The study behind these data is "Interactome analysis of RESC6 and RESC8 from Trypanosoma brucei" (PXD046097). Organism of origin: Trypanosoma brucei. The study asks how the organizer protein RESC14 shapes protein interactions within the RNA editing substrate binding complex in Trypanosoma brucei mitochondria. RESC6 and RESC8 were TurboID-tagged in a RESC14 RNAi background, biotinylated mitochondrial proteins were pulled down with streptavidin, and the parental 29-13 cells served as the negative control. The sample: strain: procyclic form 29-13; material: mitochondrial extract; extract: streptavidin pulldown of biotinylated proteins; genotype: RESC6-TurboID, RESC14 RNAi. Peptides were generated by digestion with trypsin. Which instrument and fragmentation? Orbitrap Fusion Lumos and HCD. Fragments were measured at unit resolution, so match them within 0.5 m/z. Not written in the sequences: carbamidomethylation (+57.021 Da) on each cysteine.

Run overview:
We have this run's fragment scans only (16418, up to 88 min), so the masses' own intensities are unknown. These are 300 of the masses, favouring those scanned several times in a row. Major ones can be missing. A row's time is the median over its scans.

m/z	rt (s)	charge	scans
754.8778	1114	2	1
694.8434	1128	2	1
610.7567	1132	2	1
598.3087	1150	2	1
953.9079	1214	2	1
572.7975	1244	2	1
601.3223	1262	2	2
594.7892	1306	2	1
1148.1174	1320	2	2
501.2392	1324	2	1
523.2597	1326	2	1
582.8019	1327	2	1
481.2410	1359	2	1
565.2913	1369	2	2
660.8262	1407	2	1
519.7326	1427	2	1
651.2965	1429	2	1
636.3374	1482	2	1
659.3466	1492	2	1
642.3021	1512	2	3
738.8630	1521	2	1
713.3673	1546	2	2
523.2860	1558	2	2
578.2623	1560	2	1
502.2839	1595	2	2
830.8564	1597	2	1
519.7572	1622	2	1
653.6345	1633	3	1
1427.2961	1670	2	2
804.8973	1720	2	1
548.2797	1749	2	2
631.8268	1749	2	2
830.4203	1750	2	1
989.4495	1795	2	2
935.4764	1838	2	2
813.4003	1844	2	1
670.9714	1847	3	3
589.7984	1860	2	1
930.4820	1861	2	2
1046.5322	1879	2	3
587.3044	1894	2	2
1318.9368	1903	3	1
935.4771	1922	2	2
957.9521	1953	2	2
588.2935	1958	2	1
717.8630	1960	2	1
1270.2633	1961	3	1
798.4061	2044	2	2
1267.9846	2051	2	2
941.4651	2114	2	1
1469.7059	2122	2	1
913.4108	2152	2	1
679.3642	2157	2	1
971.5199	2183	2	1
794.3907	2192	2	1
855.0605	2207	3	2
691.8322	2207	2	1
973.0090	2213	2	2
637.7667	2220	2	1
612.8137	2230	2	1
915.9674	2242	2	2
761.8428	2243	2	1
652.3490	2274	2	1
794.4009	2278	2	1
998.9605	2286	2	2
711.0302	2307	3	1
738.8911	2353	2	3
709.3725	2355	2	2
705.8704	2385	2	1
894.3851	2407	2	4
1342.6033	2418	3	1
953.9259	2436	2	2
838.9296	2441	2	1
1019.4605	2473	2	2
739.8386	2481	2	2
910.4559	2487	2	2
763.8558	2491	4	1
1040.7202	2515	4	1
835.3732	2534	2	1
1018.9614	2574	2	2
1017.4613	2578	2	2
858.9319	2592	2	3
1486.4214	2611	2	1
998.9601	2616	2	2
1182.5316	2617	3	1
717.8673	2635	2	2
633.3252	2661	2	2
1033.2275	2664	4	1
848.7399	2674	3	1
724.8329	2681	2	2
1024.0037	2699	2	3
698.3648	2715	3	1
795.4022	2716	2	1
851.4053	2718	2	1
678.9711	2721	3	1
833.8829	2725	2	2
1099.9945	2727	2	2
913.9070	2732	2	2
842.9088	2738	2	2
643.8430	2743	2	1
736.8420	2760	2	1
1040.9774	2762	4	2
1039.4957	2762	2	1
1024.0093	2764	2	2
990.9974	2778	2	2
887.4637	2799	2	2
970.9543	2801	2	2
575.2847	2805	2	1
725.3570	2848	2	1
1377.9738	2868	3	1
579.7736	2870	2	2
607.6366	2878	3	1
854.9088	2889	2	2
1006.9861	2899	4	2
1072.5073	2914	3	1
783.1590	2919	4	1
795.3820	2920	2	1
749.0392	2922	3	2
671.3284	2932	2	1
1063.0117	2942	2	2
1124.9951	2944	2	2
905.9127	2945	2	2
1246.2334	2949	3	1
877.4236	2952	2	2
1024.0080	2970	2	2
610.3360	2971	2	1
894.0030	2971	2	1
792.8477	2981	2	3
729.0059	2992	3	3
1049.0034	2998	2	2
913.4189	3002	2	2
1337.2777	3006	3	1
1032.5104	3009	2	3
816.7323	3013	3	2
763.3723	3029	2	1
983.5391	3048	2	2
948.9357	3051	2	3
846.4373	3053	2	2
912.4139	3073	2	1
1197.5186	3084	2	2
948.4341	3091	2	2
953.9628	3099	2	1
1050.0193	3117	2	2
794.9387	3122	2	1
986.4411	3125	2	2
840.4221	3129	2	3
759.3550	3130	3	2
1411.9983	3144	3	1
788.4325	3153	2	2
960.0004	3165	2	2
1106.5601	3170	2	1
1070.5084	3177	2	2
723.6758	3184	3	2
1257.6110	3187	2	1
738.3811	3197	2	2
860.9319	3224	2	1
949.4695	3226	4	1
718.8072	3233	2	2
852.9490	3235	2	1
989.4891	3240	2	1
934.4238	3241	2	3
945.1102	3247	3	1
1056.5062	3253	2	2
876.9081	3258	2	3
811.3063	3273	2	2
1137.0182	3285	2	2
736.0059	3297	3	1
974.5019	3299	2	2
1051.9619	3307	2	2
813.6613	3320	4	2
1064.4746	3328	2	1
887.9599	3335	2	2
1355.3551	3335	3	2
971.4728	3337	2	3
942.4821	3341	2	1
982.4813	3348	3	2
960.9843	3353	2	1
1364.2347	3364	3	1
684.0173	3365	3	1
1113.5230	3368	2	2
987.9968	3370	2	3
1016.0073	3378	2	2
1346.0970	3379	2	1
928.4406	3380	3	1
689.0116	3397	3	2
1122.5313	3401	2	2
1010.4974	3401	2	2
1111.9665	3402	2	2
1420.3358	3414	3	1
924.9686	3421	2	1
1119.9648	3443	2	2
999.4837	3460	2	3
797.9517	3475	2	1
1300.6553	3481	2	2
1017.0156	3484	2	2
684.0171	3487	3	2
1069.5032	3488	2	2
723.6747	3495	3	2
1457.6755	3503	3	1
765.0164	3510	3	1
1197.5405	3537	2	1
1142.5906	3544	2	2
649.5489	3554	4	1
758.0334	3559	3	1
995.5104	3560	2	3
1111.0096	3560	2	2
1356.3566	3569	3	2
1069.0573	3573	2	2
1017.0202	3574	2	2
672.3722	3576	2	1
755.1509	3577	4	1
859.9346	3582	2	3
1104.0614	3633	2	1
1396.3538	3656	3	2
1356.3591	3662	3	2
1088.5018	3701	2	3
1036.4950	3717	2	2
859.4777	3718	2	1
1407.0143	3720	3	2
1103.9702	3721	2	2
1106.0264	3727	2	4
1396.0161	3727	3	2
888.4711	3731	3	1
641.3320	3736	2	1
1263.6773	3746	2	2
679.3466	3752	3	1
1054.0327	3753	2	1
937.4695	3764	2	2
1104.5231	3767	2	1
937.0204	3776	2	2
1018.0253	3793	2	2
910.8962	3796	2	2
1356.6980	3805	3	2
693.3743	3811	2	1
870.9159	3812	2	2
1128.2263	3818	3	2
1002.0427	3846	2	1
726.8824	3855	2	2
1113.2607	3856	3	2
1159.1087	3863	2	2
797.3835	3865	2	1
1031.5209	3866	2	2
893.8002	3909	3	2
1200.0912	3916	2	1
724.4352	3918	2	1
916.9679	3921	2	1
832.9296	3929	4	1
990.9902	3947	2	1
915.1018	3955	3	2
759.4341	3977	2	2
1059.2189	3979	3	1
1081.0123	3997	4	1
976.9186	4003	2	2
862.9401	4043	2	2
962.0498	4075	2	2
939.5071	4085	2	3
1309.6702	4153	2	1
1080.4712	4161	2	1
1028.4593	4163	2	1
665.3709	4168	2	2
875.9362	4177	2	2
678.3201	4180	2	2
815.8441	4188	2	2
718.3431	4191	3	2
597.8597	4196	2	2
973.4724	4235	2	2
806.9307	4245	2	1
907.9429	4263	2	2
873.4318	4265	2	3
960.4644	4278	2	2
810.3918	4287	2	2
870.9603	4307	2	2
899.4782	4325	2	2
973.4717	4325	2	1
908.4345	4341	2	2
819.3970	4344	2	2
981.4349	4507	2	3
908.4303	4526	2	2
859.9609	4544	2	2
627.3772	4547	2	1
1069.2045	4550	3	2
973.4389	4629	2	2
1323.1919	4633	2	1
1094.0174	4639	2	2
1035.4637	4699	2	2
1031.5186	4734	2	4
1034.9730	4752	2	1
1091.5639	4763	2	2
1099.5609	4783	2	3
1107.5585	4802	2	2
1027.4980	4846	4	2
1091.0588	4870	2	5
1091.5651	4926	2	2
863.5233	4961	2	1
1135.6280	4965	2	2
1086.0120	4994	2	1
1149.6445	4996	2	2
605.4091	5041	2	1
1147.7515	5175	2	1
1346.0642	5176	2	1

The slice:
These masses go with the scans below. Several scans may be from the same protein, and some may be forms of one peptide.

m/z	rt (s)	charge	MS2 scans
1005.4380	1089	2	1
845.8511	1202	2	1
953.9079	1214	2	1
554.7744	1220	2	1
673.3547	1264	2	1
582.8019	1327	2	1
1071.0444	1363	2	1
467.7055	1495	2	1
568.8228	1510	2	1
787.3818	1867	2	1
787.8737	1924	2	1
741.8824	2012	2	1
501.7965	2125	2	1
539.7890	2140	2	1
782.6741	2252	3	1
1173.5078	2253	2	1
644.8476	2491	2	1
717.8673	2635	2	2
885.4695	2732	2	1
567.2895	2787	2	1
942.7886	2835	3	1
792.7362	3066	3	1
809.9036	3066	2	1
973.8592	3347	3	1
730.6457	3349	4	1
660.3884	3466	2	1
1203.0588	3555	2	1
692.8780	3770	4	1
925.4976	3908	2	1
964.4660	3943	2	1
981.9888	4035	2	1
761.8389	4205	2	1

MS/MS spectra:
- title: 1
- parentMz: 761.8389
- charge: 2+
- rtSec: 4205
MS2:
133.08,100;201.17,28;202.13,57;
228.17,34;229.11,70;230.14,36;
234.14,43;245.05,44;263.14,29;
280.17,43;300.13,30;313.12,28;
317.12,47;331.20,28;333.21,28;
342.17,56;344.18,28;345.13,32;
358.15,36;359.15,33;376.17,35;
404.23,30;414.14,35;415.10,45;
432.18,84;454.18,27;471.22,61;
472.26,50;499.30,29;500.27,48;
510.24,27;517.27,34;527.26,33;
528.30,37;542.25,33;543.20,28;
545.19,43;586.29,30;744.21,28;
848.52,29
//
Likeliest peptide: SNDDLLDELNNFN
Assignment confidence: very strong, 99%
Competing matches: none
Source protein: AAA+ ATPase domain-containing protein (Tb06.2N9.620, Q584X8)
Peak identities: [(133.08, "y1"), (202.13, "b2"), (263.14, "y2-17"), (280.17, "y2"), (300.13, "b3-17"), (317.12, "b3"), (376.17, "y3-18"), (414.14, "b4-18"), (415.10, "b4-17"), (432.18, "b4"), (517.27, "a5"), (527.26, "b5-18"), (545.19, "b5")]

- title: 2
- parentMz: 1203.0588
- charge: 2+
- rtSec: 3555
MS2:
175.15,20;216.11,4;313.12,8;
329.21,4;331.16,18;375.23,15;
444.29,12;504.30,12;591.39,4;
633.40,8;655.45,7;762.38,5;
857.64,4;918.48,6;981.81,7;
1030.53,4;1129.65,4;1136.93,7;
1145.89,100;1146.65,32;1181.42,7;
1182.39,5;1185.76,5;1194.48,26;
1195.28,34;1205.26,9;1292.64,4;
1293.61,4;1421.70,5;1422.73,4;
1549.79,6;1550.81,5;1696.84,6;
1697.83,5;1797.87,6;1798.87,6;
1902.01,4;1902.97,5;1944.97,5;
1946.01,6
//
Likeliest peptide: DSQIFTFQEYVEREEEAER
Assignment confidence: very strong, 99%
Competing matches: none
Source protein: Electon transport protein SCO1/SCO2, putative (Tb09.160.1140, Q38FS2)
Peak identities: [(175.15, "y1 or a2"), (313.12, "b3-18"), (331.16, "b3"), (375.23, "y3"), (444.29, "b4"), (504.30, "y4"), (591.39, "b5"), (633.40, "y5"), (655.45, "y10^2+"), (762.38, "y6"), (857.64, "y13^2+"), (918.48, "y7"), (1030.53, "y8-17"), (1129.65, "y9-17"), (1145.89, "y18^2+"), (1292.64, "y10-17"), (1293.61, "y10-17 iso1"), (1421.70, "y11-17"), (1422.73, "y11-17 iso1"), (1549.79, "y12-17"), (1550.81, "y12-17 iso1"), (1696.84, "y13-17"), (1697.83, "y13-17 iso1"), (1797.87, "y14-17"), (1798.87, "y14-17 iso1"), (1902.01, "b15"), (1902.97, "b15 iso1"), (1944.97, "y15-17"), (1946.01, "y15-17 iso1")]

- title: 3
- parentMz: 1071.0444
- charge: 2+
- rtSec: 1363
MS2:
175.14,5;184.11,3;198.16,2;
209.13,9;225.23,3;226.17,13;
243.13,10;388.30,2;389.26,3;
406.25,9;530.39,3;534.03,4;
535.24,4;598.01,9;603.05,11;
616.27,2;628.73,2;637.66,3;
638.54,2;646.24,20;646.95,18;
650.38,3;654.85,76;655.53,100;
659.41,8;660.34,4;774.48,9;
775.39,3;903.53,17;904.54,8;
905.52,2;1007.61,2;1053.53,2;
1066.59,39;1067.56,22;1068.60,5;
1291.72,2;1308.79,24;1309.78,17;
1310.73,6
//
Likeliest peptide: none found

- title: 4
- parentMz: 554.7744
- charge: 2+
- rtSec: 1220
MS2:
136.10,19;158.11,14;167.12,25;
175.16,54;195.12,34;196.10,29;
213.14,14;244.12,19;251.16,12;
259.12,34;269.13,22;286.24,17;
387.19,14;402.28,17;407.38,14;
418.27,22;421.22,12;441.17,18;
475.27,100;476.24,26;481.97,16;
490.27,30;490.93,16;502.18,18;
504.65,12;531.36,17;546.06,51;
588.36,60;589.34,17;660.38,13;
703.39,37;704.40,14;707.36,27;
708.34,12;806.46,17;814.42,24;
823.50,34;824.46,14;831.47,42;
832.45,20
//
Likeliest peptide: ERYEEVQR
Assignment confidence: very strong, 99%
Competing matches: none
Source protein: Uncharacterized protein (Tb06.3A7.1270, Q585A3)
Peak identities: [(136.10, "immonium Y"), (158.11, "y1-17"), (175.16, "y1"), (269.13, "b2-17"), (286.24, "b2"), (402.28, "y3"), (421.22, "a3"), (490.27, "y7^2+"), (531.36, "y4"), (546.06, "parent-18^2+"), (660.38, "y5"), (707.36, "b5"), (708.34, "b5 iso1"), (806.46, "b6"), (823.50, "y6"), (824.46, "y6 iso1")]

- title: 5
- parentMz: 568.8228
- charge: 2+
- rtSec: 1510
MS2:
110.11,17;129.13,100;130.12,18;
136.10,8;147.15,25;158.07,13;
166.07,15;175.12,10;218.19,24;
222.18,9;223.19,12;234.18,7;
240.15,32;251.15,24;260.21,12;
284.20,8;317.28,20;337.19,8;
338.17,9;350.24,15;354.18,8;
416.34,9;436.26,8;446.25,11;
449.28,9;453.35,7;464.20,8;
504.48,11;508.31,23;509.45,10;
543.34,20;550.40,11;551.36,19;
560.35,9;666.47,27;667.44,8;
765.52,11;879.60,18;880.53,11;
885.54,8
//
Likeliest peptide: EKNVSYVVAK
Assignment confidence: very strong, 99%
Competing matches: none
Source protein: Dihydrolipoamide dehydrogenase, point mutation (Tb08.10K10.200, Q57YU0)
Peak identities: [(129.13, "y1-18"), (136.10, "immonium Y"), (147.15, "y1"), (218.19, "y2"), (240.15, "b2-18"), (317.28, "y3"), (354.18, "b3-18"), (416.34, "y4"), (453.35, "b4-18"), (504.48, "y9^2+"), (666.47, "y6"), (667.44, "y6 iso1"), (765.52, "y7"), (879.60, "y8"), (880.53, "y8 iso1")]

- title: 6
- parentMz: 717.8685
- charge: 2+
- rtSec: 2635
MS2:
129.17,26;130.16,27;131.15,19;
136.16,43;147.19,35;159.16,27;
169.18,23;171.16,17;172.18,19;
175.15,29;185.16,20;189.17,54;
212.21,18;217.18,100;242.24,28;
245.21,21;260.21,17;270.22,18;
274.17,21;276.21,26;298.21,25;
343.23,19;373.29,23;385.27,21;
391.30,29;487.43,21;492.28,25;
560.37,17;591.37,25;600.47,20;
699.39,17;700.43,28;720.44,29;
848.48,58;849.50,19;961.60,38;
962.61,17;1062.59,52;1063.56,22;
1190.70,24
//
Likeliest peptide: MLQTLQEVSETR
Assignment confidence: very strong, 99%
Competing matches: none
Source protein: Dihydrolipoamide dehydrogenase, point mutation (Tb08.10K10.200, Q57YU0)
Peak identities: [(175.15, "y1"), (217.18, "a2"), (245.21, "b2"), (276.21, "y2"), (373.29, "b3"), (492.28, "y4"), (591.37, "y5"), (720.44, "y6"), (848.48, "y7"), (849.50, "y7 iso1"), (961.60, "y8"), (962.61, "y8 iso1"), (1062.59, "y9"), (1063.56, "y9 iso1"), (1190.70, "y10")]

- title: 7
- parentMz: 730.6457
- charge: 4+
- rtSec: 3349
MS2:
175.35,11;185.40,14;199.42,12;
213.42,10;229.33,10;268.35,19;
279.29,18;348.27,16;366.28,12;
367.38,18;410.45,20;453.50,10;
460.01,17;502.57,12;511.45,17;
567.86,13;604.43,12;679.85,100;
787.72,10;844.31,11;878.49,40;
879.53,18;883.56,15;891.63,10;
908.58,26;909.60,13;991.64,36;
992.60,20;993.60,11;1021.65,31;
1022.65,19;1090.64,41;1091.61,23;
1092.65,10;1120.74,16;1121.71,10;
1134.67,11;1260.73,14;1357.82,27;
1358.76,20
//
Likeliest peptide: GVATVHNTQLVLLDTPGIVICNGEKDR
Assignment confidence: very strong, 99%
Competing matches: none
Source protein: G domain-containing protein (Tb11.03.0660, Q387K3)
Peak identities: [(175.35, "y1"), (511.45, "b10^2+"), (604.43, "y5"), (787.72, "y14^2+"), (844.31, "y15^2+"), (878.49, "y7"), (879.53, "y7 iso1"), (891.63, "y16-18^2+ or b9-17"), (908.58, "b9"), (909.60, "b9 iso1"), (991.64, "y8"), (992.60, "y8 iso1"), (1021.65, "b10 or b20^2+"), (1090.64, "y9"), (1091.61, "y9 iso1"), (1120.74, "b11"), (1121.71, "b11 iso1"), (1260.73, "y11"), (1357.82, "y12"), (1358.76, "y12 iso1")]

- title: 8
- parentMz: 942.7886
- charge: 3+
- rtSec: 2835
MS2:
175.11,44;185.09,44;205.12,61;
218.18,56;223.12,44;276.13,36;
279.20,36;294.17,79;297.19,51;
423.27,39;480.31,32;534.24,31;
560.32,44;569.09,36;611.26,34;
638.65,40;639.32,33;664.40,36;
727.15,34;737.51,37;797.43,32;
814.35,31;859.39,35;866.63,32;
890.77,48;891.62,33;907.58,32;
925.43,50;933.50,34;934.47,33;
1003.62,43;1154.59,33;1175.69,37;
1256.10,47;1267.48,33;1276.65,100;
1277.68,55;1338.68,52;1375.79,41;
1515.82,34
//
Likeliest peptide: GVHEGLACQDSIALVTGDHEGAYEVAK
Assignment confidence: very strong, 99%
Competing matches: none
Source protein: Uncharacterized protein (Tb06.5F5.20, Q583S1)
Peak identities: [(218.18, "y2"), (294.17, "b3"), (297.19, "b6^2+"), (423.27, "b4"), (480.31, "b5"), (534.24, "b10^2+"), (664.40, "b7"), (737.51, "y7"), (866.63, "y8"), (890.77, "y25^3+"), (1003.62, "y9"), (1154.59, "b11"), (1175.69, "y11"), (1267.48, "y24^2+"), (1276.65, "y12"), (1277.68, "y12 iso1"), (1338.68, "b13"), (1375.79, "y13")]

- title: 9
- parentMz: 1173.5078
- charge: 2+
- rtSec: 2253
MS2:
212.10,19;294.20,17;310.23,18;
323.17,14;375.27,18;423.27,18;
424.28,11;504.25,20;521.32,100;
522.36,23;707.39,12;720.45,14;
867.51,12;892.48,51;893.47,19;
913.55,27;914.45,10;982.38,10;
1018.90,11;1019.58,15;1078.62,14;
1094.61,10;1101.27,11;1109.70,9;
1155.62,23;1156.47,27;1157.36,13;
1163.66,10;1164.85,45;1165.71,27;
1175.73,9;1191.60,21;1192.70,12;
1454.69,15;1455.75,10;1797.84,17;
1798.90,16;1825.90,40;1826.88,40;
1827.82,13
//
Likeliest peptide: HREPAEGDWLCQCGEPNYK
Assignment confidence: very strong, 99%
Competing matches: none
Source protein: RanBP2-type domain-containing protein (Tb08.4A8.264, Q57UY6)
Peak identities: [(294.20, "b2"), (310.23, "y2"), (423.27, "b3"), (424.28, "y3"), (504.25, "y4-17"), (521.32, "y4"), (522.36, "y4 iso1"), (707.39, "y6"), (720.45, "b6"), (867.51, "y7"), (892.48, "b8"), (893.47, "b8 iso1"), (913.55, "b15^2+"), (1078.62, "b9"), (1155.62, "y9"), (1163.66, "a10"), (1164.85, "parent-18^2+"), (1191.60, "b10"), (1192.70, "b10 iso1"), (1454.69, "y11"), (1455.75, "y11 iso1"), (1797.84, "a15"), (1825.90, "b15")]

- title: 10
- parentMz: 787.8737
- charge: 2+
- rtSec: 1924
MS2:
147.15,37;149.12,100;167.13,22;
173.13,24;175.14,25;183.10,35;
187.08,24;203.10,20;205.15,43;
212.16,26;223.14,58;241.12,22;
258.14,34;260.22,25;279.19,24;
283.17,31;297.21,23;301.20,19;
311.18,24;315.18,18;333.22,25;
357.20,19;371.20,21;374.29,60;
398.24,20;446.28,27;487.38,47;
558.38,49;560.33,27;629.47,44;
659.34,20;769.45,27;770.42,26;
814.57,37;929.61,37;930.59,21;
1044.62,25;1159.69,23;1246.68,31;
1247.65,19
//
Likeliest peptide: EAGASDDN(deam)GQAAINIK
Assignment confidence: very strong, 98%
Competing matches: none
Source protein: Electon transport protein SCO1/SCO2, putative (Tb09.160.1140, Q38FS2)
Peak identities: [(147.15, "y1"), (173.13, "a2"), (183.10, "b2-18"), (241.12, "b3-17"), (258.14, "b3"), (260.22, "y2"), (301.20, "a4"), (311.18, "b4-18"), (357.20, "y3-17"), (374.29, "y3"), (398.24, "b5-18"), (487.38, "y4"), (558.38, "y5"), (629.47, "y6"), (659.34, "y13^2+"), (814.57, "y8"), (929.61, "y9"), (930.59, "y9 iso1"), (1044.62, "y10"), (1159.69, "y11"), (1246.68, "y12"), (1247.65, "y12 iso1")]

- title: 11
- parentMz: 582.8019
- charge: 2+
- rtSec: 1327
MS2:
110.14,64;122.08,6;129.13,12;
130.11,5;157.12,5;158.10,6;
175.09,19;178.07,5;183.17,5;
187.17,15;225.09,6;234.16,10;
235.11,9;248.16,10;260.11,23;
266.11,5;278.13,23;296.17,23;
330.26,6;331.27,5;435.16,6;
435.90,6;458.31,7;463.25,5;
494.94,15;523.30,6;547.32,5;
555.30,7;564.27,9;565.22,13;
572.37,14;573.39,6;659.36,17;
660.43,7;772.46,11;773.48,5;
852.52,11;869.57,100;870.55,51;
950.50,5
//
Likeliest peptide: ASHPLSPYHR
Assignment confidence: very strong, 99%
Competing matches: none
Source protein: Ribosomal protein L11, putative (30M24.135, Q586R9)
Peak identities: [(110.14, "immonium H"), (157.12, "y1-18"), (158.10, "y1-17"), (175.09, "y1"), (278.13, "b3-18"), (296.17, "b3"), (330.26, "y5^2+"), (458.31, "y3-17"), (494.94, "y8-18^2+"), (547.32, "y9^2+"), (555.30, "y4-17"), (572.37, "y4"), (573.39, "y4 iso1"), (659.36, "y5"), (660.43, "y5 iso1"), (772.46, "y6"), (773.48, "y6 iso1"), (852.52, "y7-17"), (869.57, "y7"), (870.55, "y7 iso1")]

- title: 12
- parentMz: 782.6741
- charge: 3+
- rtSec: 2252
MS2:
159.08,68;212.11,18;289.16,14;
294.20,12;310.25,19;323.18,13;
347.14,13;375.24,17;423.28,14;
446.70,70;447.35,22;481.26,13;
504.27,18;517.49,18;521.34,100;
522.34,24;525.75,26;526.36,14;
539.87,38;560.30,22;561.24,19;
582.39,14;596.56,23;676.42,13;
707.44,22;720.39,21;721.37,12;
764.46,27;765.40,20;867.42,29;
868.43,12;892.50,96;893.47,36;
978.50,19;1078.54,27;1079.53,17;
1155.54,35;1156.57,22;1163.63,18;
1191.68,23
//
Same neutral mass as scan 9, at another charge and at about the same time. The peaks in common include scan 9's b8, b9, b10, y2, y4, y6, y7 and y9.
Likeliest peptide: HREPAEGDWLCQCGEPNYK
Assignment confidence: very strong, 99%
Competing matches: none
Source protein: RanBP2-type domain-containing protein (Tb08.4A8.264, Q57UY6)
Peak identities: [(159.08, "immonium W"), (294.20, "b2"), (310.25, "y2"), (423.28, "b3"), (446.70, "b8^2+"), (504.27, "y4-17"), (521.34, "y4"), (522.34, "y4 iso1"), (539.87, "b9^2+"), (596.56, "b10^2+"), (676.42, "b11^2+"), (707.44, "y6"), (720.39, "b6"), (721.37, "b6 iso1"), (867.42, "y7"), (868.43, "y7 iso1"), (892.50, "b8"), (893.47, "b8 iso1"), (978.50, "y8-17"), (1078.54, "b9"), (1079.53, "b9 iso1"), (1155.54, "y9"), (1156.57, "y9 iso1"), (1191.68, "b10")]

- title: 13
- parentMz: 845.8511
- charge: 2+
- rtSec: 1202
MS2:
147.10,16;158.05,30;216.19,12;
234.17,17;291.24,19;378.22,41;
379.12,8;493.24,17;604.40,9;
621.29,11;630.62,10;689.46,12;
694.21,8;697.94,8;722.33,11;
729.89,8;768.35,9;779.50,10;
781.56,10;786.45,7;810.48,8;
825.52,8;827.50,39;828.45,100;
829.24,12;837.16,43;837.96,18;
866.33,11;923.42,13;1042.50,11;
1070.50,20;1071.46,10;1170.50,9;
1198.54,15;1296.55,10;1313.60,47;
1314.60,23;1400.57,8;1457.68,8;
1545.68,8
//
Likeliest peptide: RCGSCTGSGFQDSGSK
Assignment confidence: very strong, 99%
Competing matches: none
Source protein: Chaperone protein DNAJ, putative (Tb09.211.0330, Q38EC6)
Peak identities: [(147.10, "y1"), (216.19, "y2-18"), (234.17, "y2"), (291.24, "y3"), (378.22, "y4"), (379.12, "y4 iso1"), (493.24, "y5"), (621.29, "b5 or y6"), (694.21, "a6"), (722.33, "b6"), (768.35, "y7"), (779.50, "b7"), (825.52, "y8"), (837.16, "parent-18^2+"), (866.33, "b8"), (923.42, "b9"), (1042.50, "a10"), (1070.50, "y11 or b10"), (1170.50, "a11"), (1198.54, "b11"), (1296.55, "b12-17"), (1313.60, "b12"), (1314.60, "b12 iso1"), (1400.57, "b13"), (1457.68, "b14")]

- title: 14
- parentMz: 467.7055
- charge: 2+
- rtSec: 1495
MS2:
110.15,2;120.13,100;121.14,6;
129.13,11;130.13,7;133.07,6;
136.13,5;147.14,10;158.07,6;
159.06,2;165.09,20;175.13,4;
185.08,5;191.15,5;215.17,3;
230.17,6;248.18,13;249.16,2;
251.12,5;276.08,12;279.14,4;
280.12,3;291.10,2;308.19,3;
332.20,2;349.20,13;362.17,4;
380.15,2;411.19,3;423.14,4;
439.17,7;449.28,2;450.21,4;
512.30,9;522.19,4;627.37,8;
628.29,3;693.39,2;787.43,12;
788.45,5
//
Likeliest peptide: FCDYTTK
Assignment confidence: very strong, 99%
Competing matches: none
Source protein: Electon transport protein SCO1/SCO2, putative (Tb09.160.1140, Q38FS2)
Peak identities: [(129.13, "y1-18"), (136.13, "immonium Y"), (147.14, "y1"), (230.17, "y2-18"), (248.18, "y2"), (308.19, "b2"), (332.20, "y3-17"), (349.20, "y3"), (423.14, "b3"), (512.30, "y4"), (627.37, "y5"), (628.29, "y5 iso1"), (787.43, "y6")]

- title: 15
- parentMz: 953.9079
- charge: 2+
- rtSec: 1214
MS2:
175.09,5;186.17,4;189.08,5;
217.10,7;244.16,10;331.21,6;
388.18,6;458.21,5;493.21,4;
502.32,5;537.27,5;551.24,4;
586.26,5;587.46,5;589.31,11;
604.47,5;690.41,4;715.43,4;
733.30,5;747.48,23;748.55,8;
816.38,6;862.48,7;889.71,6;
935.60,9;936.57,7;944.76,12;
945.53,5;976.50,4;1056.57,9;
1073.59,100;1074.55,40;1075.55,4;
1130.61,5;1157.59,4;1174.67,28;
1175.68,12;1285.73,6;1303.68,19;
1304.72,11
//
Likeliest peptide: SESDGQETPNDGTSGNGVR
Assignment confidence: very strong, 99%
Competing matches: none
Source protein: Dihydrolipoamide dehydrogenase, point mutation (Tb08.10K10.200, Q57YU0)
Peak identities: [(175.09, "y1"), (189.08, "a2"), (217.10, "b2"), (331.21, "y3"), (458.21, "b5-18"), (502.32, "y5"), (537.27, "y11^2+"), (586.26, "b6-18"), (589.31, "y6"), (604.47, "b6"), (690.41, "y7"), (715.43, "b7-18"), (733.30, "b7"), (747.48, "y8"), (748.55, "y8 iso1"), (816.38, "b8-18"), (862.48, "y9"), (944.76, "parent-18^2+"), (976.50, "y10"), (1056.57, "y11-17"), (1073.59, "y11"), (1074.55, "y11 iso1"), (1157.59, "y12-17"), (1174.67, "y12"), (1175.68, "y12 iso1"), (1285.73, "y13-18"), (1303.68, "y13"), (1304.72, "y13 iso1")]

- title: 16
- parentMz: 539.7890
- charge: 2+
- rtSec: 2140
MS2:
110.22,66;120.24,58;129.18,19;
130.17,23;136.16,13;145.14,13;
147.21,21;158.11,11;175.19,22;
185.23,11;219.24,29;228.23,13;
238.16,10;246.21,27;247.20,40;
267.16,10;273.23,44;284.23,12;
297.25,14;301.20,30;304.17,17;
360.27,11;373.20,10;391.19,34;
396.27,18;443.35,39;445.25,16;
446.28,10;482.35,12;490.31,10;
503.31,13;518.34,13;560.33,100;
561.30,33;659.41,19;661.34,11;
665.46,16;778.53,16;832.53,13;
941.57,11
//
Likeliest peptide: HYLFGTGGVK
Assignment confidence: very strong, 99%
Competing matches: none
Source protein: MRP protein, putative (Tb11.01.3600, Q383A7)
Peak identities: [(120.24, "immonium F"), (129.18, "y1-18"), (130.17, "y1-17"), (136.16, "immonium Y"), (147.21, "y1"), (228.23, "y2-18"), (246.21, "y2"), (273.23, "a2"), (301.20, "b2"), (360.27, "y4"), (396.27, "b3-18"), (518.34, "y6"), (665.46, "y7"), (778.53, "y8"), (941.57, "y9")]

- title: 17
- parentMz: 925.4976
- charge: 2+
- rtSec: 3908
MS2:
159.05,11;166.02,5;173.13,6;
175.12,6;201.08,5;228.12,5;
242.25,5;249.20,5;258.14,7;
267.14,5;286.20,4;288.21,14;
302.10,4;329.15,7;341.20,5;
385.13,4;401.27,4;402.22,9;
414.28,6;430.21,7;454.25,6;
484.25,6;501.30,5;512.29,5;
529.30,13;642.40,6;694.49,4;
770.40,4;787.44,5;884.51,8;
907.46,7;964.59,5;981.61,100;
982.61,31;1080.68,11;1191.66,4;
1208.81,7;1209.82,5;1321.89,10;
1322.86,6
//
Likeliest peptide: GADWVIQVPPPSVTDLR
Assignment confidence: very strong, 99%
Competing matches: none
Source protein: AAA+ ATPase domain-containing protein (Tb06.2N9.620, Q584X8)
Peak identities: [(159.05, "immonium W"), (175.12, "y1"), (288.21, "y2"), (402.22, "a4"), (430.21, "b4"), (501.30, "a5"), (512.29, "b5-17"), (529.30, "b5"), (642.40, "b6"), (770.40, "b7"), (787.44, "y7"), (884.51, "y8"), (964.59, "y9-17"), (981.61, "y9"), (982.61, "y9 iso1"), (1080.68, "y10"), (1191.66, "y11-17"), (1208.81, "y11"), (1209.82, "y11 iso1"), (1321.89, "y12"), (1322.86, "y12 iso1")]

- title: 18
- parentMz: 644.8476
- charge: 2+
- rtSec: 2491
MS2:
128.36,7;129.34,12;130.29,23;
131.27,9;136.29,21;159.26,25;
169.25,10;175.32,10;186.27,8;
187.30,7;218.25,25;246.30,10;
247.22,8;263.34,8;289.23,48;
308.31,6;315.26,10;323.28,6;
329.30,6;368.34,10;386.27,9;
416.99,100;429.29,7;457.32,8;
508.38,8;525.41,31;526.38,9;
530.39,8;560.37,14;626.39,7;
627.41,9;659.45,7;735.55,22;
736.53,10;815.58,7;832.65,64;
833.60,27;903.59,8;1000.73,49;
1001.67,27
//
Likeliest peptide: CGAPAPPLPPGVR
Assignment confidence: very strong, 99%
Competing matches: none
Source protein: RanBP2-type domain-containing protein (Tb08.4A8.264, Q57UY6)
Peak identities: [(175.32, "y1"), (218.25, "b2"), (289.23, "b3"), (368.34, "b4-18 or y7^2+"), (386.27, "b4"), (416.99, "y8^2+"), (429.29, "a5"), (457.32, "b5"), (508.38, "y5-17"), (525.41, "y5"), (526.38, "y5 iso1"), (735.55, "y7"), (736.53, "y7 iso1"), (815.58, "y8-17"), (832.65, "y8"), (833.60, "y8 iso1"), (903.59, "y9"), (1000.73, "y10"), (1001.67, "y10 iso1")]

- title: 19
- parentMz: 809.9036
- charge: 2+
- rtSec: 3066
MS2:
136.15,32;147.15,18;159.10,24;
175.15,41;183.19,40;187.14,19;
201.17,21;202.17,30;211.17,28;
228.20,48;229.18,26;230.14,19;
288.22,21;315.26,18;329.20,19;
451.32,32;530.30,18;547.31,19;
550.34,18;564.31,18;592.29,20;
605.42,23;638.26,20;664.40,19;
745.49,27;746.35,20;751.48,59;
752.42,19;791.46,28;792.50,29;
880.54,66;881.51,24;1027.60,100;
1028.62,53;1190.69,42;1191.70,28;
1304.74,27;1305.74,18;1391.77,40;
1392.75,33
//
Likeliest peptide: LNSNYFESNVYLR
Assignment confidence: very strong, 99%
Competing matches: none
Source protein: Uncharacterized protein (Tb07.33N13.330, Q582L8)
Peak identities: [(136.15, "immonium Y"), (175.15, "y1"), (211.17, "b2-17"), (228.20, "b2"), (288.22, "y2"), (315.26, "b3"), (451.32, "y3"), (550.34, "y4"), (564.31, "a5"), (592.29, "b5"), (664.40, "y5"), (751.48, "y6"), (752.42, "y6 iso1"), (880.54, "y7"), (881.51, "y7 iso1"), (1027.60, "y8"), (1028.62, "y8 iso1"), (1190.69, "y9"), (1191.70, "y9 iso1"), (1304.74, "y10"), (1305.74, "y10 iso1"), (1391.77, "y11"), (1392.75, "y11 iso1")]

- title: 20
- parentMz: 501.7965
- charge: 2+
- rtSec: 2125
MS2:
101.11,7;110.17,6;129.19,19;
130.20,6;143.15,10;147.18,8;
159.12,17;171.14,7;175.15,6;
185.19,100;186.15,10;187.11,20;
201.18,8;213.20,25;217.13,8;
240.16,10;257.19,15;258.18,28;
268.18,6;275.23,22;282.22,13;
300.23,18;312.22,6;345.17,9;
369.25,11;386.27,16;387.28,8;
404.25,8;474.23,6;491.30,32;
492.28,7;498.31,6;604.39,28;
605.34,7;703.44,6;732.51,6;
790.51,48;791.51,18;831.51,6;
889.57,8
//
Likeliest peptide: IVSVLSEQK
Assignment confidence: very strong, 99%
Competing matches: none
Source protein: G domain-containing protein (Tb11.03.0660, Q387K3)
Peak identities: [(129.19, "y1-18"), (147.18, "y1"), (185.19, "a2"), (213.20, "b2"), (257.19, "y2-18"), (258.18, "y2-17"), (275.23, "y2"), (282.22, "b3-18"), (300.23, "b3"), (386.27, "y3-18"), (404.25, "y3"), (474.23, "y4-17"), (491.30, "y4"), (492.28, "y4 iso1"), (604.39, "y5"), (605.34, "y5 iso1"), (703.44, "y6"), (790.51, "y7"), (791.51, "y7 iso1"), (889.57, "y8")]

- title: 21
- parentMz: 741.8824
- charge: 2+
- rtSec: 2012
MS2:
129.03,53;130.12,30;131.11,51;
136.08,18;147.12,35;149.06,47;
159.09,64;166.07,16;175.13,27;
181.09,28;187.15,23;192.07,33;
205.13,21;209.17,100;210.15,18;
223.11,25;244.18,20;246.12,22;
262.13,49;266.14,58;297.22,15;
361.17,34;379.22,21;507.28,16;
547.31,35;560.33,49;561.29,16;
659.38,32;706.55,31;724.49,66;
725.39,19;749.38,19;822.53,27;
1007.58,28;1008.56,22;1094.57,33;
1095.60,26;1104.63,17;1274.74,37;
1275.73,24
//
Likeliest peptide: AHGIQNISDSVVDK
Assignment confidence: very strong, 99%
Competing matches: none
Source protein: Pentacotripeptide-repeat region of PRORP domain-containing protein (Tb11.02.5120, Q384U4)
Peak identities: [(129.03, "y1-18"), (147.12, "y1"), (181.09, "a2"), (209.17, "b2"), (244.18, "y2-18"), (262.13, "y2"), (266.14, "b3"), (361.17, "y3"), (379.22, "b4"), (507.28, "b5"), (547.31, "y5"), (706.55, "y13^2+"), (749.38, "y7"), (1104.63, "y10"), (1274.74, "y12"), (1275.73, "y12 iso1")]

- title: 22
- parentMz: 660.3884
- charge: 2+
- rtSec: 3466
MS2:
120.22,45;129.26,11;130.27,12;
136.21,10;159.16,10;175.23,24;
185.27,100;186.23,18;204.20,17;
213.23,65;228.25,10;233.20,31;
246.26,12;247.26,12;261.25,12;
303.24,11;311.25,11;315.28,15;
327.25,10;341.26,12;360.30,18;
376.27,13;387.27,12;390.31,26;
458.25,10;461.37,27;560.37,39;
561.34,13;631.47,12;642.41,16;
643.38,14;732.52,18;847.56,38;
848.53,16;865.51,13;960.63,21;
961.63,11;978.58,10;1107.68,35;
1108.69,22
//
Likeliest peptide: IVFLDTAVASVGK
Assignment confidence: very strong, 99%
Competing matches: none
Source protein: Dihydrolipoamide dehydrogenase, point mutation (Tb08.10K10.200, Q57YU0)
Peak identities: [(120.22, "immonium F"), (129.26, "y1-18"), (185.27, "a2"), (204.20, "y2"), (213.23, "b2"), (303.24, "y3"), (360.30, "b3"), (390.31, "y4"), (461.37, "y5"), (560.37, "y6"), (561.34, "y6 iso1"), (631.47, "y7"), (732.52, "y8"), (847.56, "y9"), (848.53, "y9 iso1"), (960.63, "y10"), (961.63, "y10 iso1"), (1107.68, "y11"), (1108.69, "y11 iso1")]

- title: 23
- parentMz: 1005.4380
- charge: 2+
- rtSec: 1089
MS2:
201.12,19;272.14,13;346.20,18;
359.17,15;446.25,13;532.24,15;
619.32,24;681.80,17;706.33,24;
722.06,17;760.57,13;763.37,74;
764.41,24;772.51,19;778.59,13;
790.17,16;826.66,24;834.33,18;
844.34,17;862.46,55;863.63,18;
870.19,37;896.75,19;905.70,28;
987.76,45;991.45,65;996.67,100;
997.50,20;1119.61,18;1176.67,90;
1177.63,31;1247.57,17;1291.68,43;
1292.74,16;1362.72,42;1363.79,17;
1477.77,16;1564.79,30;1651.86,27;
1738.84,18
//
Likeliest peptide: EAASSSDADGKEVGSSGEGNR
Assignment confidence: very strong, 99%
Competing matches: none
Source protein: Guide RNA binding protein (Tb11.01.4860, Q382K8)
Peak identities: [(201.12, "b2"), (272.14, "b3"), (346.20, "y3"), (359.17, "b4"), (446.25, "b5"), (532.24, "y5"), (619.32, "y6"), (681.80, "y14^2+"), (706.33, "y7"), (763.37, "y8"), (764.41, "y8 iso1"), (826.66, "y17^2+"), (834.33, "b9"), (844.34, "y9-18"), (862.46, "y9"), (863.63, "y9 iso1"), (870.19, "y18^2+"), (905.70, "y19^2+"), (991.45, "y10"), (996.67, "parent-18^2+"), (1119.61, "y11"), (1176.67, "y12"), (1177.63, "y12 iso1"), (1247.57, "b13"), (1291.68, "y13"), (1292.74, "y13 iso1"), (1362.72, "y14"), (1363.79, "y14 iso1"), (1477.77, "y15"), (1564.79, "y16"), (1651.86, "y17"), (1738.84, "y18")]

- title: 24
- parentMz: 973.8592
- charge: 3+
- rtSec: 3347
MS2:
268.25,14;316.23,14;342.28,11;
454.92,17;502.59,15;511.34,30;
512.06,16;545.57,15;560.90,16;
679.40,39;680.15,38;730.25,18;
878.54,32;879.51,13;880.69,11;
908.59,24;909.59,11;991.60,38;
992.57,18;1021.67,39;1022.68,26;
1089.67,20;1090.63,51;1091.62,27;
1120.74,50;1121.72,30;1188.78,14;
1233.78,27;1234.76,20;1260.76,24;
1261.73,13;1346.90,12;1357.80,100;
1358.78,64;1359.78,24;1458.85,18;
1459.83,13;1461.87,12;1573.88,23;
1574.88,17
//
The same neutral mass as scan 7, at another charge and at about the same time. Shared peaks include that scan's b9, b10^2+, b11, y7, y8, y9, y11 and y12.
Likeliest peptide: GVATVHNTQLVLLDTPGIVICNGEKDR
Assignment confidence: strong, 90%
Competing matches: none
Source protein: G domain-containing protein (Tb11.03.0660, Q387K3)
Peak identities: [(454.92, "b9^2+"), (511.34, "b10^2+"), (560.90, "b11^2+"), (679.40, "b7"), (730.25, "y13^2+"), (878.54, "y7"), (879.51, "y7 iso1"), (908.59, "b9"), (909.59, "b9 iso1"), (991.60, "y8"), (992.57, "y8 iso1"), (1021.67, "b10 or b20^2+"), (1090.63, "y9"), (1091.62, "y9 iso1"), (1120.74, "b11"), (1121.72, "b11 iso1"), (1233.78, "b12"), (1234.76, "b12 iso1"), (1260.76, "y11"), (1261.73, "y11 iso1"), (1346.90, "b13 or y24^2+"), (1357.80, "y12"), (1358.78, "y12 iso1"), (1458.85, "y13"), (1459.83, "y13 iso1"), (1461.87, "b14"), (1573.88, "y14"), (1574.88, "y14 iso1")]

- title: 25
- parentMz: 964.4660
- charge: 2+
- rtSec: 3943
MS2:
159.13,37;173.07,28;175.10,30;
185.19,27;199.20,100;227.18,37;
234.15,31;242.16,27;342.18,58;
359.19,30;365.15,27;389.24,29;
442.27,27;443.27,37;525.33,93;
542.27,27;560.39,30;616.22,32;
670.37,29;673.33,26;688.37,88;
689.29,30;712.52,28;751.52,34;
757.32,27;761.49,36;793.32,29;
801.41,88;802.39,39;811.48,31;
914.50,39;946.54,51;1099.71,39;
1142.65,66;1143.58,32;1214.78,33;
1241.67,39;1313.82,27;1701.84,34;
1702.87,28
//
Likeliest peptide: IIDESEVNNILYCMSK
Assignment confidence: very strong, 99%
Competing matches: none
Source protein: RNA uridylyltransferase (Tb10.100.0050, Q38CM2)
Peak identities: [(199.20, "a2"), (227.18, "b2"), (234.15, "y2"), (342.18, "b3"), (365.15, "y3"), (443.27, "a4"), (525.33, "y4"), (670.37, "y5-18 or b6-17"), (688.37, "y5"), (689.29, "y5 iso1"), (801.41, "y6"), (802.39, "y6 iso1"), (914.50, "y7"), (1142.65, "y9"), (1143.58, "y9 iso1"), (1241.67, "y10"), (1701.84, "y14"), (1702.87, "y14 iso1")]

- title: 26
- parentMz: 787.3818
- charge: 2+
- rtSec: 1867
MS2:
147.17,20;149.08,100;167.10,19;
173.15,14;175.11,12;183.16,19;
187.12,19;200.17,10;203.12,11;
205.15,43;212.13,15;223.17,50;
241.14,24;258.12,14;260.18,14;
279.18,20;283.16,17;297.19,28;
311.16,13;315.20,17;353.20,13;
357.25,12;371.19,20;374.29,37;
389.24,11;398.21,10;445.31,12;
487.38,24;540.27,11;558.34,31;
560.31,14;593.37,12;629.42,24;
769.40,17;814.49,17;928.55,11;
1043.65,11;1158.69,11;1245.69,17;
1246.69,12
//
Against scan 10, the neutral mass is about 0.98 Da lighter. Shared peaks include that scan's b3, y1, y2, y3, y4, y5, y6 and y8.
Likeliest peptide: EAGASDDNGQAAINIK
Assignment confidence: very strong, 99%
Competing matches: none
Source protein: Electon transport protein SCO1/SCO2, putative (Tb09.160.1140, Q38FS2)
Peak identities: [(147.17, "y1"), (173.15, "a2"), (183.16, "b2-18"), (241.14, "b3-17"), (258.12, "b3"), (260.18, "y2"), (311.16, "b4-18"), (357.25, "y3-17"), (374.29, "y3"), (398.21, "b5-18"), (487.38, "y4"), (558.34, "y5"), (629.42, "y6"), (814.49, "y8"), (928.55, "y9"), (1043.65, "y10"), (1158.69, "y11"), (1245.69, "y12"), (1246.69, "y12 iso1")]

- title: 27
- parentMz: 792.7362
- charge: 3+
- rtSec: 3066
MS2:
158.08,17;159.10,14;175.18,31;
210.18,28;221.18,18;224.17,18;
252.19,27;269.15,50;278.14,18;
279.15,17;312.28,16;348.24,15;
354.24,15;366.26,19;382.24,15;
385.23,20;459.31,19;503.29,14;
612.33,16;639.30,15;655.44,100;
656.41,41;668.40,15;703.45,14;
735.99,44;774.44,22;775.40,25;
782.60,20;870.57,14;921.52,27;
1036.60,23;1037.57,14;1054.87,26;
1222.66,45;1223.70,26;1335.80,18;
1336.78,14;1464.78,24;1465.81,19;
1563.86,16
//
Likeliest peptide: NGPPGNLYVEISVDEHPVFHR
Assignment confidence: very strong, 99%
Competing matches: none
Source protein: Chaperone protein DNAJ, putative (Tb09.211.0330, Q38EC6)
Peak identities: [(158.08, "y1-17"), (175.18, "y1"), (252.19, "b3-17"), (269.15, "b3"), (312.28, "y2"), (348.24, "b4-18"), (366.26, "b4"), (459.31, "y3"), (655.44, "y5"), (656.41, "y5 iso1"), (668.40, "y11^2+"), (703.45, "y18^3+"), (735.99, "y19^3+"), (774.44, "y6-18"), (775.40, "y6-17"), (782.60, "y13^2+"), (921.52, "y7"), (1036.60, "y8"), (1037.57, "y8 iso1"), (1054.87, "y18^2+"), (1222.66, "y10"), (1335.80, "y11"), (1336.78, "y11 iso1"), (1464.78, "y12"), (1465.81, "y12 iso1"), (1563.86, "y13")]

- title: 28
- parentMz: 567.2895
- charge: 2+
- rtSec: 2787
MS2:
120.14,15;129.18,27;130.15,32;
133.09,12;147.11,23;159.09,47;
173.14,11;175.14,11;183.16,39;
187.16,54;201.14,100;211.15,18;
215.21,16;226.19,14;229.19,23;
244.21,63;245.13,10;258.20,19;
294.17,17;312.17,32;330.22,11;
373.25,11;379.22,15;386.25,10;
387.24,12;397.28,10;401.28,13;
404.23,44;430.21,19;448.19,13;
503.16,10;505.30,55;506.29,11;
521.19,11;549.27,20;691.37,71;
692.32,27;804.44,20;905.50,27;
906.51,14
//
Likeliest peptide: EVTLWTCPK
Assignment confidence: very strong, 99%
Competing matches: none
Source protein: RanBP2-type domain-containing protein (Tb08.4A8.264, Q57UY6)
Peak identities: [(129.18, "y1-18"), (130.15, "y1-17"), (147.11, "y1"), (159.09, "immonium W"), (201.14, "a2"), (211.15, "b2-18"), (226.19, "y2-18"), (229.19, "b2"), (244.21, "y2"), (312.17, "b3-18"), (330.22, "b3"), (386.25, "y3-18"), (387.24, "y3-17"), (404.23, "y3"), (505.30, "y4"), (506.29, "y4 iso1"), (691.37, "y5"), (692.32, "y5 iso1"), (804.44, "y6"), (905.50, "y7"), (906.51, "y7 iso1")]

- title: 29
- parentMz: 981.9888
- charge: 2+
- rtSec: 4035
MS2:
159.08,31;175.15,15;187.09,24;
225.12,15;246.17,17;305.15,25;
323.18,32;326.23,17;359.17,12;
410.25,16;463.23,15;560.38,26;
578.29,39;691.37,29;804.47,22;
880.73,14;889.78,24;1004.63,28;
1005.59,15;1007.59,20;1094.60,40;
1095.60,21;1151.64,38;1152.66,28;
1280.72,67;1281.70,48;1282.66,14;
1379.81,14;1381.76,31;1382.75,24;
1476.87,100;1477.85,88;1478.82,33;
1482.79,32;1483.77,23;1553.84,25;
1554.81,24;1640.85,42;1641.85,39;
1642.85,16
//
Likeliest peptide: SVGDQPVEFSLLLGCEGR
Assignment confidence: very strong, 99%
Competing matches: none
Source protein: Monooxygenase, putative (Tb07.10C21.130, Q582J7)
Peak identities: [(159.08, "a2"), (175.15, "y1"), (187.09, "b2"), (359.17, "b4"), (578.29, "y5"), (691.37, "y6"), (804.47, "y7"), (1004.63, "y9"), (1005.59, "y9 iso1"), (1151.64, "y10"), (1152.66, "y10 iso1"), (1280.72, "y11"), (1281.70, "y11 iso1"), (1379.81, "y12"), (1476.87, "y13"), (1477.85, "y13 iso1")]

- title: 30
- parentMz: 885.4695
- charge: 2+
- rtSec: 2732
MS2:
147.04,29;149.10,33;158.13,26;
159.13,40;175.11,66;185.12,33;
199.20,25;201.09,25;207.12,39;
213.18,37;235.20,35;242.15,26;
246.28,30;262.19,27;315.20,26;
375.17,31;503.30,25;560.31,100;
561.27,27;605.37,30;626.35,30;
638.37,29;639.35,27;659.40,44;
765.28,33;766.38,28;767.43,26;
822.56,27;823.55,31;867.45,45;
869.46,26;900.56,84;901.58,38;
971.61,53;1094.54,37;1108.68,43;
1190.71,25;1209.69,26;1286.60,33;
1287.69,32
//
Likeliest peptide: VLFAETHAPTVEEAVR selected as M+1
Assignment confidence: strong, 90%
Competing matches: none
Source protein: Uncharacterized protein (Tb07.33N13.330, Q582L8)
Peak identities: [(158.13, "y1-17"), (175.11, "y1"), (185.12, "a2"), (213.18, "b2"), (560.31, "b5"), (561.27, "b5 iso1"), (605.37, "y11^2+"), (869.46, "b8"), (900.56, "y8"), (901.58, "y8 iso1"), (971.61, "y9"), (1108.68, "y10"), (1209.69, "y11")]

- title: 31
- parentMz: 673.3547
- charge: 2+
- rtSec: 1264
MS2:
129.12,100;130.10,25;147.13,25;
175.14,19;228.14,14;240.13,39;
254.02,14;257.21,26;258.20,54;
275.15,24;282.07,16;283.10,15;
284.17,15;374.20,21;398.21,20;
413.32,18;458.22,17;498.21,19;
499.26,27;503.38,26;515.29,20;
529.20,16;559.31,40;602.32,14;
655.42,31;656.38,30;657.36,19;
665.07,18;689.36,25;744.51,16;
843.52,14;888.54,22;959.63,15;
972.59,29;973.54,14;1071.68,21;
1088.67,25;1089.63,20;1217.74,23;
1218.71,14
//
Likeliest peptide: KEEAAQSVEVQK
Assignment confidence: very strong, 99%
Competing matches: none
Source protein: Uncharacterized protein (Tb11.01.8440, Q381B5)
Peak identities: [(129.12, "y1-18"), (147.13, "y1"), (240.13, "b2-18"), (257.21, "y2-18"), (258.20, "b2"), (275.15, "y2"), (374.20, "y3"), (458.22, "b4"), (503.38, "y4"), (529.20, "b5"), (602.32, "y5"), (689.36, "y6"), (744.51, "b7"), (843.52, "b8"), (888.54, "y8"), (959.63, "y9"), (972.59, "b9"), (973.54, "b9 iso1"), (1071.68, "b10"), (1088.67, "y10"), (1089.63, "y10 iso1"), (1217.74, "y11"), (1218.71, "y11 iso1")]

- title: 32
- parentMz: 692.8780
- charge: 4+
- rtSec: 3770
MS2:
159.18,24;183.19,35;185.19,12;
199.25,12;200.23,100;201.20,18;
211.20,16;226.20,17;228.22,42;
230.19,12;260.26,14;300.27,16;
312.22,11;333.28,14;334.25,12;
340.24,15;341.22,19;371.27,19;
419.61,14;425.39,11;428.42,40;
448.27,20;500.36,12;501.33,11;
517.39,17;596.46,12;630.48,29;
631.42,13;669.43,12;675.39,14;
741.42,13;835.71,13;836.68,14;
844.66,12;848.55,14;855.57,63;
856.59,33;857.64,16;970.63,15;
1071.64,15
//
Likeliest peptide: NLIADFAKDEKPLELTDPQLQELK
Assignment confidence: strong, 90%
Competing matches: none
Source protein: Chaperone protein DNAJ, putative (Tb09.211.0330, Q38EC6)
Peak identities: [(200.23, "a2"), (211.20, "b2-17"), (228.22, "b2"), (260.26, "y2"), (341.22, "b3"), (371.27, "y3-18"), (428.42, "y7^2+"), (500.36, "y4-17"), (517.39, "y4"), (630.48, "y5"), (631.42, "y5 iso1"), (855.57, "y7"), (856.59, "y7 iso1"), (970.63, "y8"), (1071.64, "y9")]

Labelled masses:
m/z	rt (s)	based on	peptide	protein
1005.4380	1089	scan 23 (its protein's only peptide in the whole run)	EAASSSDADGKEVGSSGEGNR	Guide RNA binding protein (Q382K8) (rests on one peptide)
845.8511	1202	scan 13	RCGSCTGSGFQDSGSK	Chaperone protein DNAJ, putative (Q38EC6)
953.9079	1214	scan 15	SESDGQETPNDGTSGNGVR	Tb08.10K10.200
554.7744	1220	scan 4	ERYEEVQR	Uncharacterized protein (Q585A3)
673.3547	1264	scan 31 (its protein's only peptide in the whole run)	KEEAAQSVEVQK	Uncharacterized protein (Q381B5) (rests on one peptide)
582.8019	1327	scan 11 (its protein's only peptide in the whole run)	ASHPLSPYHR	30M24.135 (rests on one peptide)
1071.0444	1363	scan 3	unknown	-
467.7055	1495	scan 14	FCDYTTK	Electon transport protein SCO1/SCO2, putative (Q38FS2)
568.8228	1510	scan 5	EKNVSYVVAK	Tb08.10K10.200
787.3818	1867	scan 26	EAGASDDNGQAAINIK	Electon transport protein SCO1/SCO2, putative (Q38FS2)
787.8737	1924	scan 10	EAGASDDN(deam)GQAAINIK	Electon transport protein SCO1/SCO2, putative (Q38FS2)
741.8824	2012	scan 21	AHGIQNISDSVVDK	Pentacotripeptide-repeat region of PRORP domain-containing protein (Q384U4)
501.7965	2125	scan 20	IVSVLSEQK	G domain-containing protein (Q387K3)
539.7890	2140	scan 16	HYLFGTGGVK	MRP protein, putative (Q383A7)
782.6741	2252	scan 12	HREPAEGDWLCQCGEPNYK	Tb08.4A8.264
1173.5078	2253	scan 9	HREPAEGDWLCQCGEPNYK	Tb08.4A8.264
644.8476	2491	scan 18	CGAPAPPLPPGVR	Tb08.4A8.264
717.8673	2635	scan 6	MLQTLQEVSETR	Tb08.10K10.200
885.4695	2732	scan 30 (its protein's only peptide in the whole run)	VLFAETHAPTVEEAVR selected as M+1	Tb07.33N13.330 (rests on one peptide)
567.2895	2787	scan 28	EVTLWTCPK	Tb08.4A8.264
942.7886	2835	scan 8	GVHEGLACQDSIALVTGDHEGAYEVAK	Tb06.5F5.20
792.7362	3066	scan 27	NGPPGNLYVEISVDEHPVFHR	Chaperone protein DNAJ, putative (Q38EC6)
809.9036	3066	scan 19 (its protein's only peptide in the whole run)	LNSNYFESNVYLR	Tb07.33N13.330 (rests on one peptide)
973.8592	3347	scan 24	GVATVHNTQLVLLDTPGIVICNGEKDR	G domain-containing protein (Q387K3)
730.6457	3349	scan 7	GVATVHNTQLVLLDTPGIVICNGEKDR	G domain-containing protein (Q387K3)
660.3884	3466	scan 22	IVFLDTAVASVGK	Tb08.10K10.200
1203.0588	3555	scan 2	DSQIFTFQEYVEREEEAER	Electon transport protein SCO1/SCO2, putative (Q38FS2)
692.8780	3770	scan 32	NLIADFAKDEKPLELTDPQLQELK	Chaperone protein DNAJ, putative (Q38EC6)
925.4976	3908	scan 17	GADWVIQVPPPSVTDLR	Tb06.2N9.620
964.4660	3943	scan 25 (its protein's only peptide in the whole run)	IIDESEVNNILYCMSK	RNA uridylyltransferase (Q38CM2) (rests on one peptide)
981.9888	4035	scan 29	SVGDQPVEFSLLLGCEGR	Tb07.10C21.130
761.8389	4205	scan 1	SNDDLLDELNNFN	Tb06.2N9.620

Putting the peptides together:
- Scans 1 and 17: 2 peptides of AAA+ ATPase domain-containing protein (Tb06.2N9.620, Q584X8). These scans cover residues 112-128 and 458-470 of its 470 residues.
- Scans 2, 10, 14 and 26: 3 peptides of Electon transport protein SCO1/SCO2, putative (Tb09.160.1140, Q38FS2). These scans cover residues 34-52, 253-259 and 287-302 of its 323 residues.
- Scans 5, 6, 15 and 22: 4 peptides of Dihydrolipoamide dehydrogenase, point mutation (Tb08.10K10.200, Q57YU0). These scans cover residues 109-120, 273-291, 394-406 and 413-422 of its 546 residues.
- Scans 7, 20 and 24: 2 peptides of G domain-containing protein (Tb11.03.0660, Q387K3). These scans cover residues 22-30 and 133-159 of its 382 residues.
- Scans 9, 12, 18 and 28: 3 peptides of RanBP2-type domain-containing protein (Tb08.4A8.264, Q57UY6). These scans cover residues 50-68, 76-88 and 132-140 of its 168 residues.
- Scans 13, 27 and 32: 3 peptides of Chaperone protein DNAJ, putative (Tb09.211.0330, Q38EC6). These scans cover residues 106-121, 201-221 and 302-325 of its 334 residues.
- Scans 19 and 30: 2 peptides of Uncharacterized protein (Tb07.33N13.330, Q582L8). These scans cover residues 45-57 and 828-843 of its 1456 residues.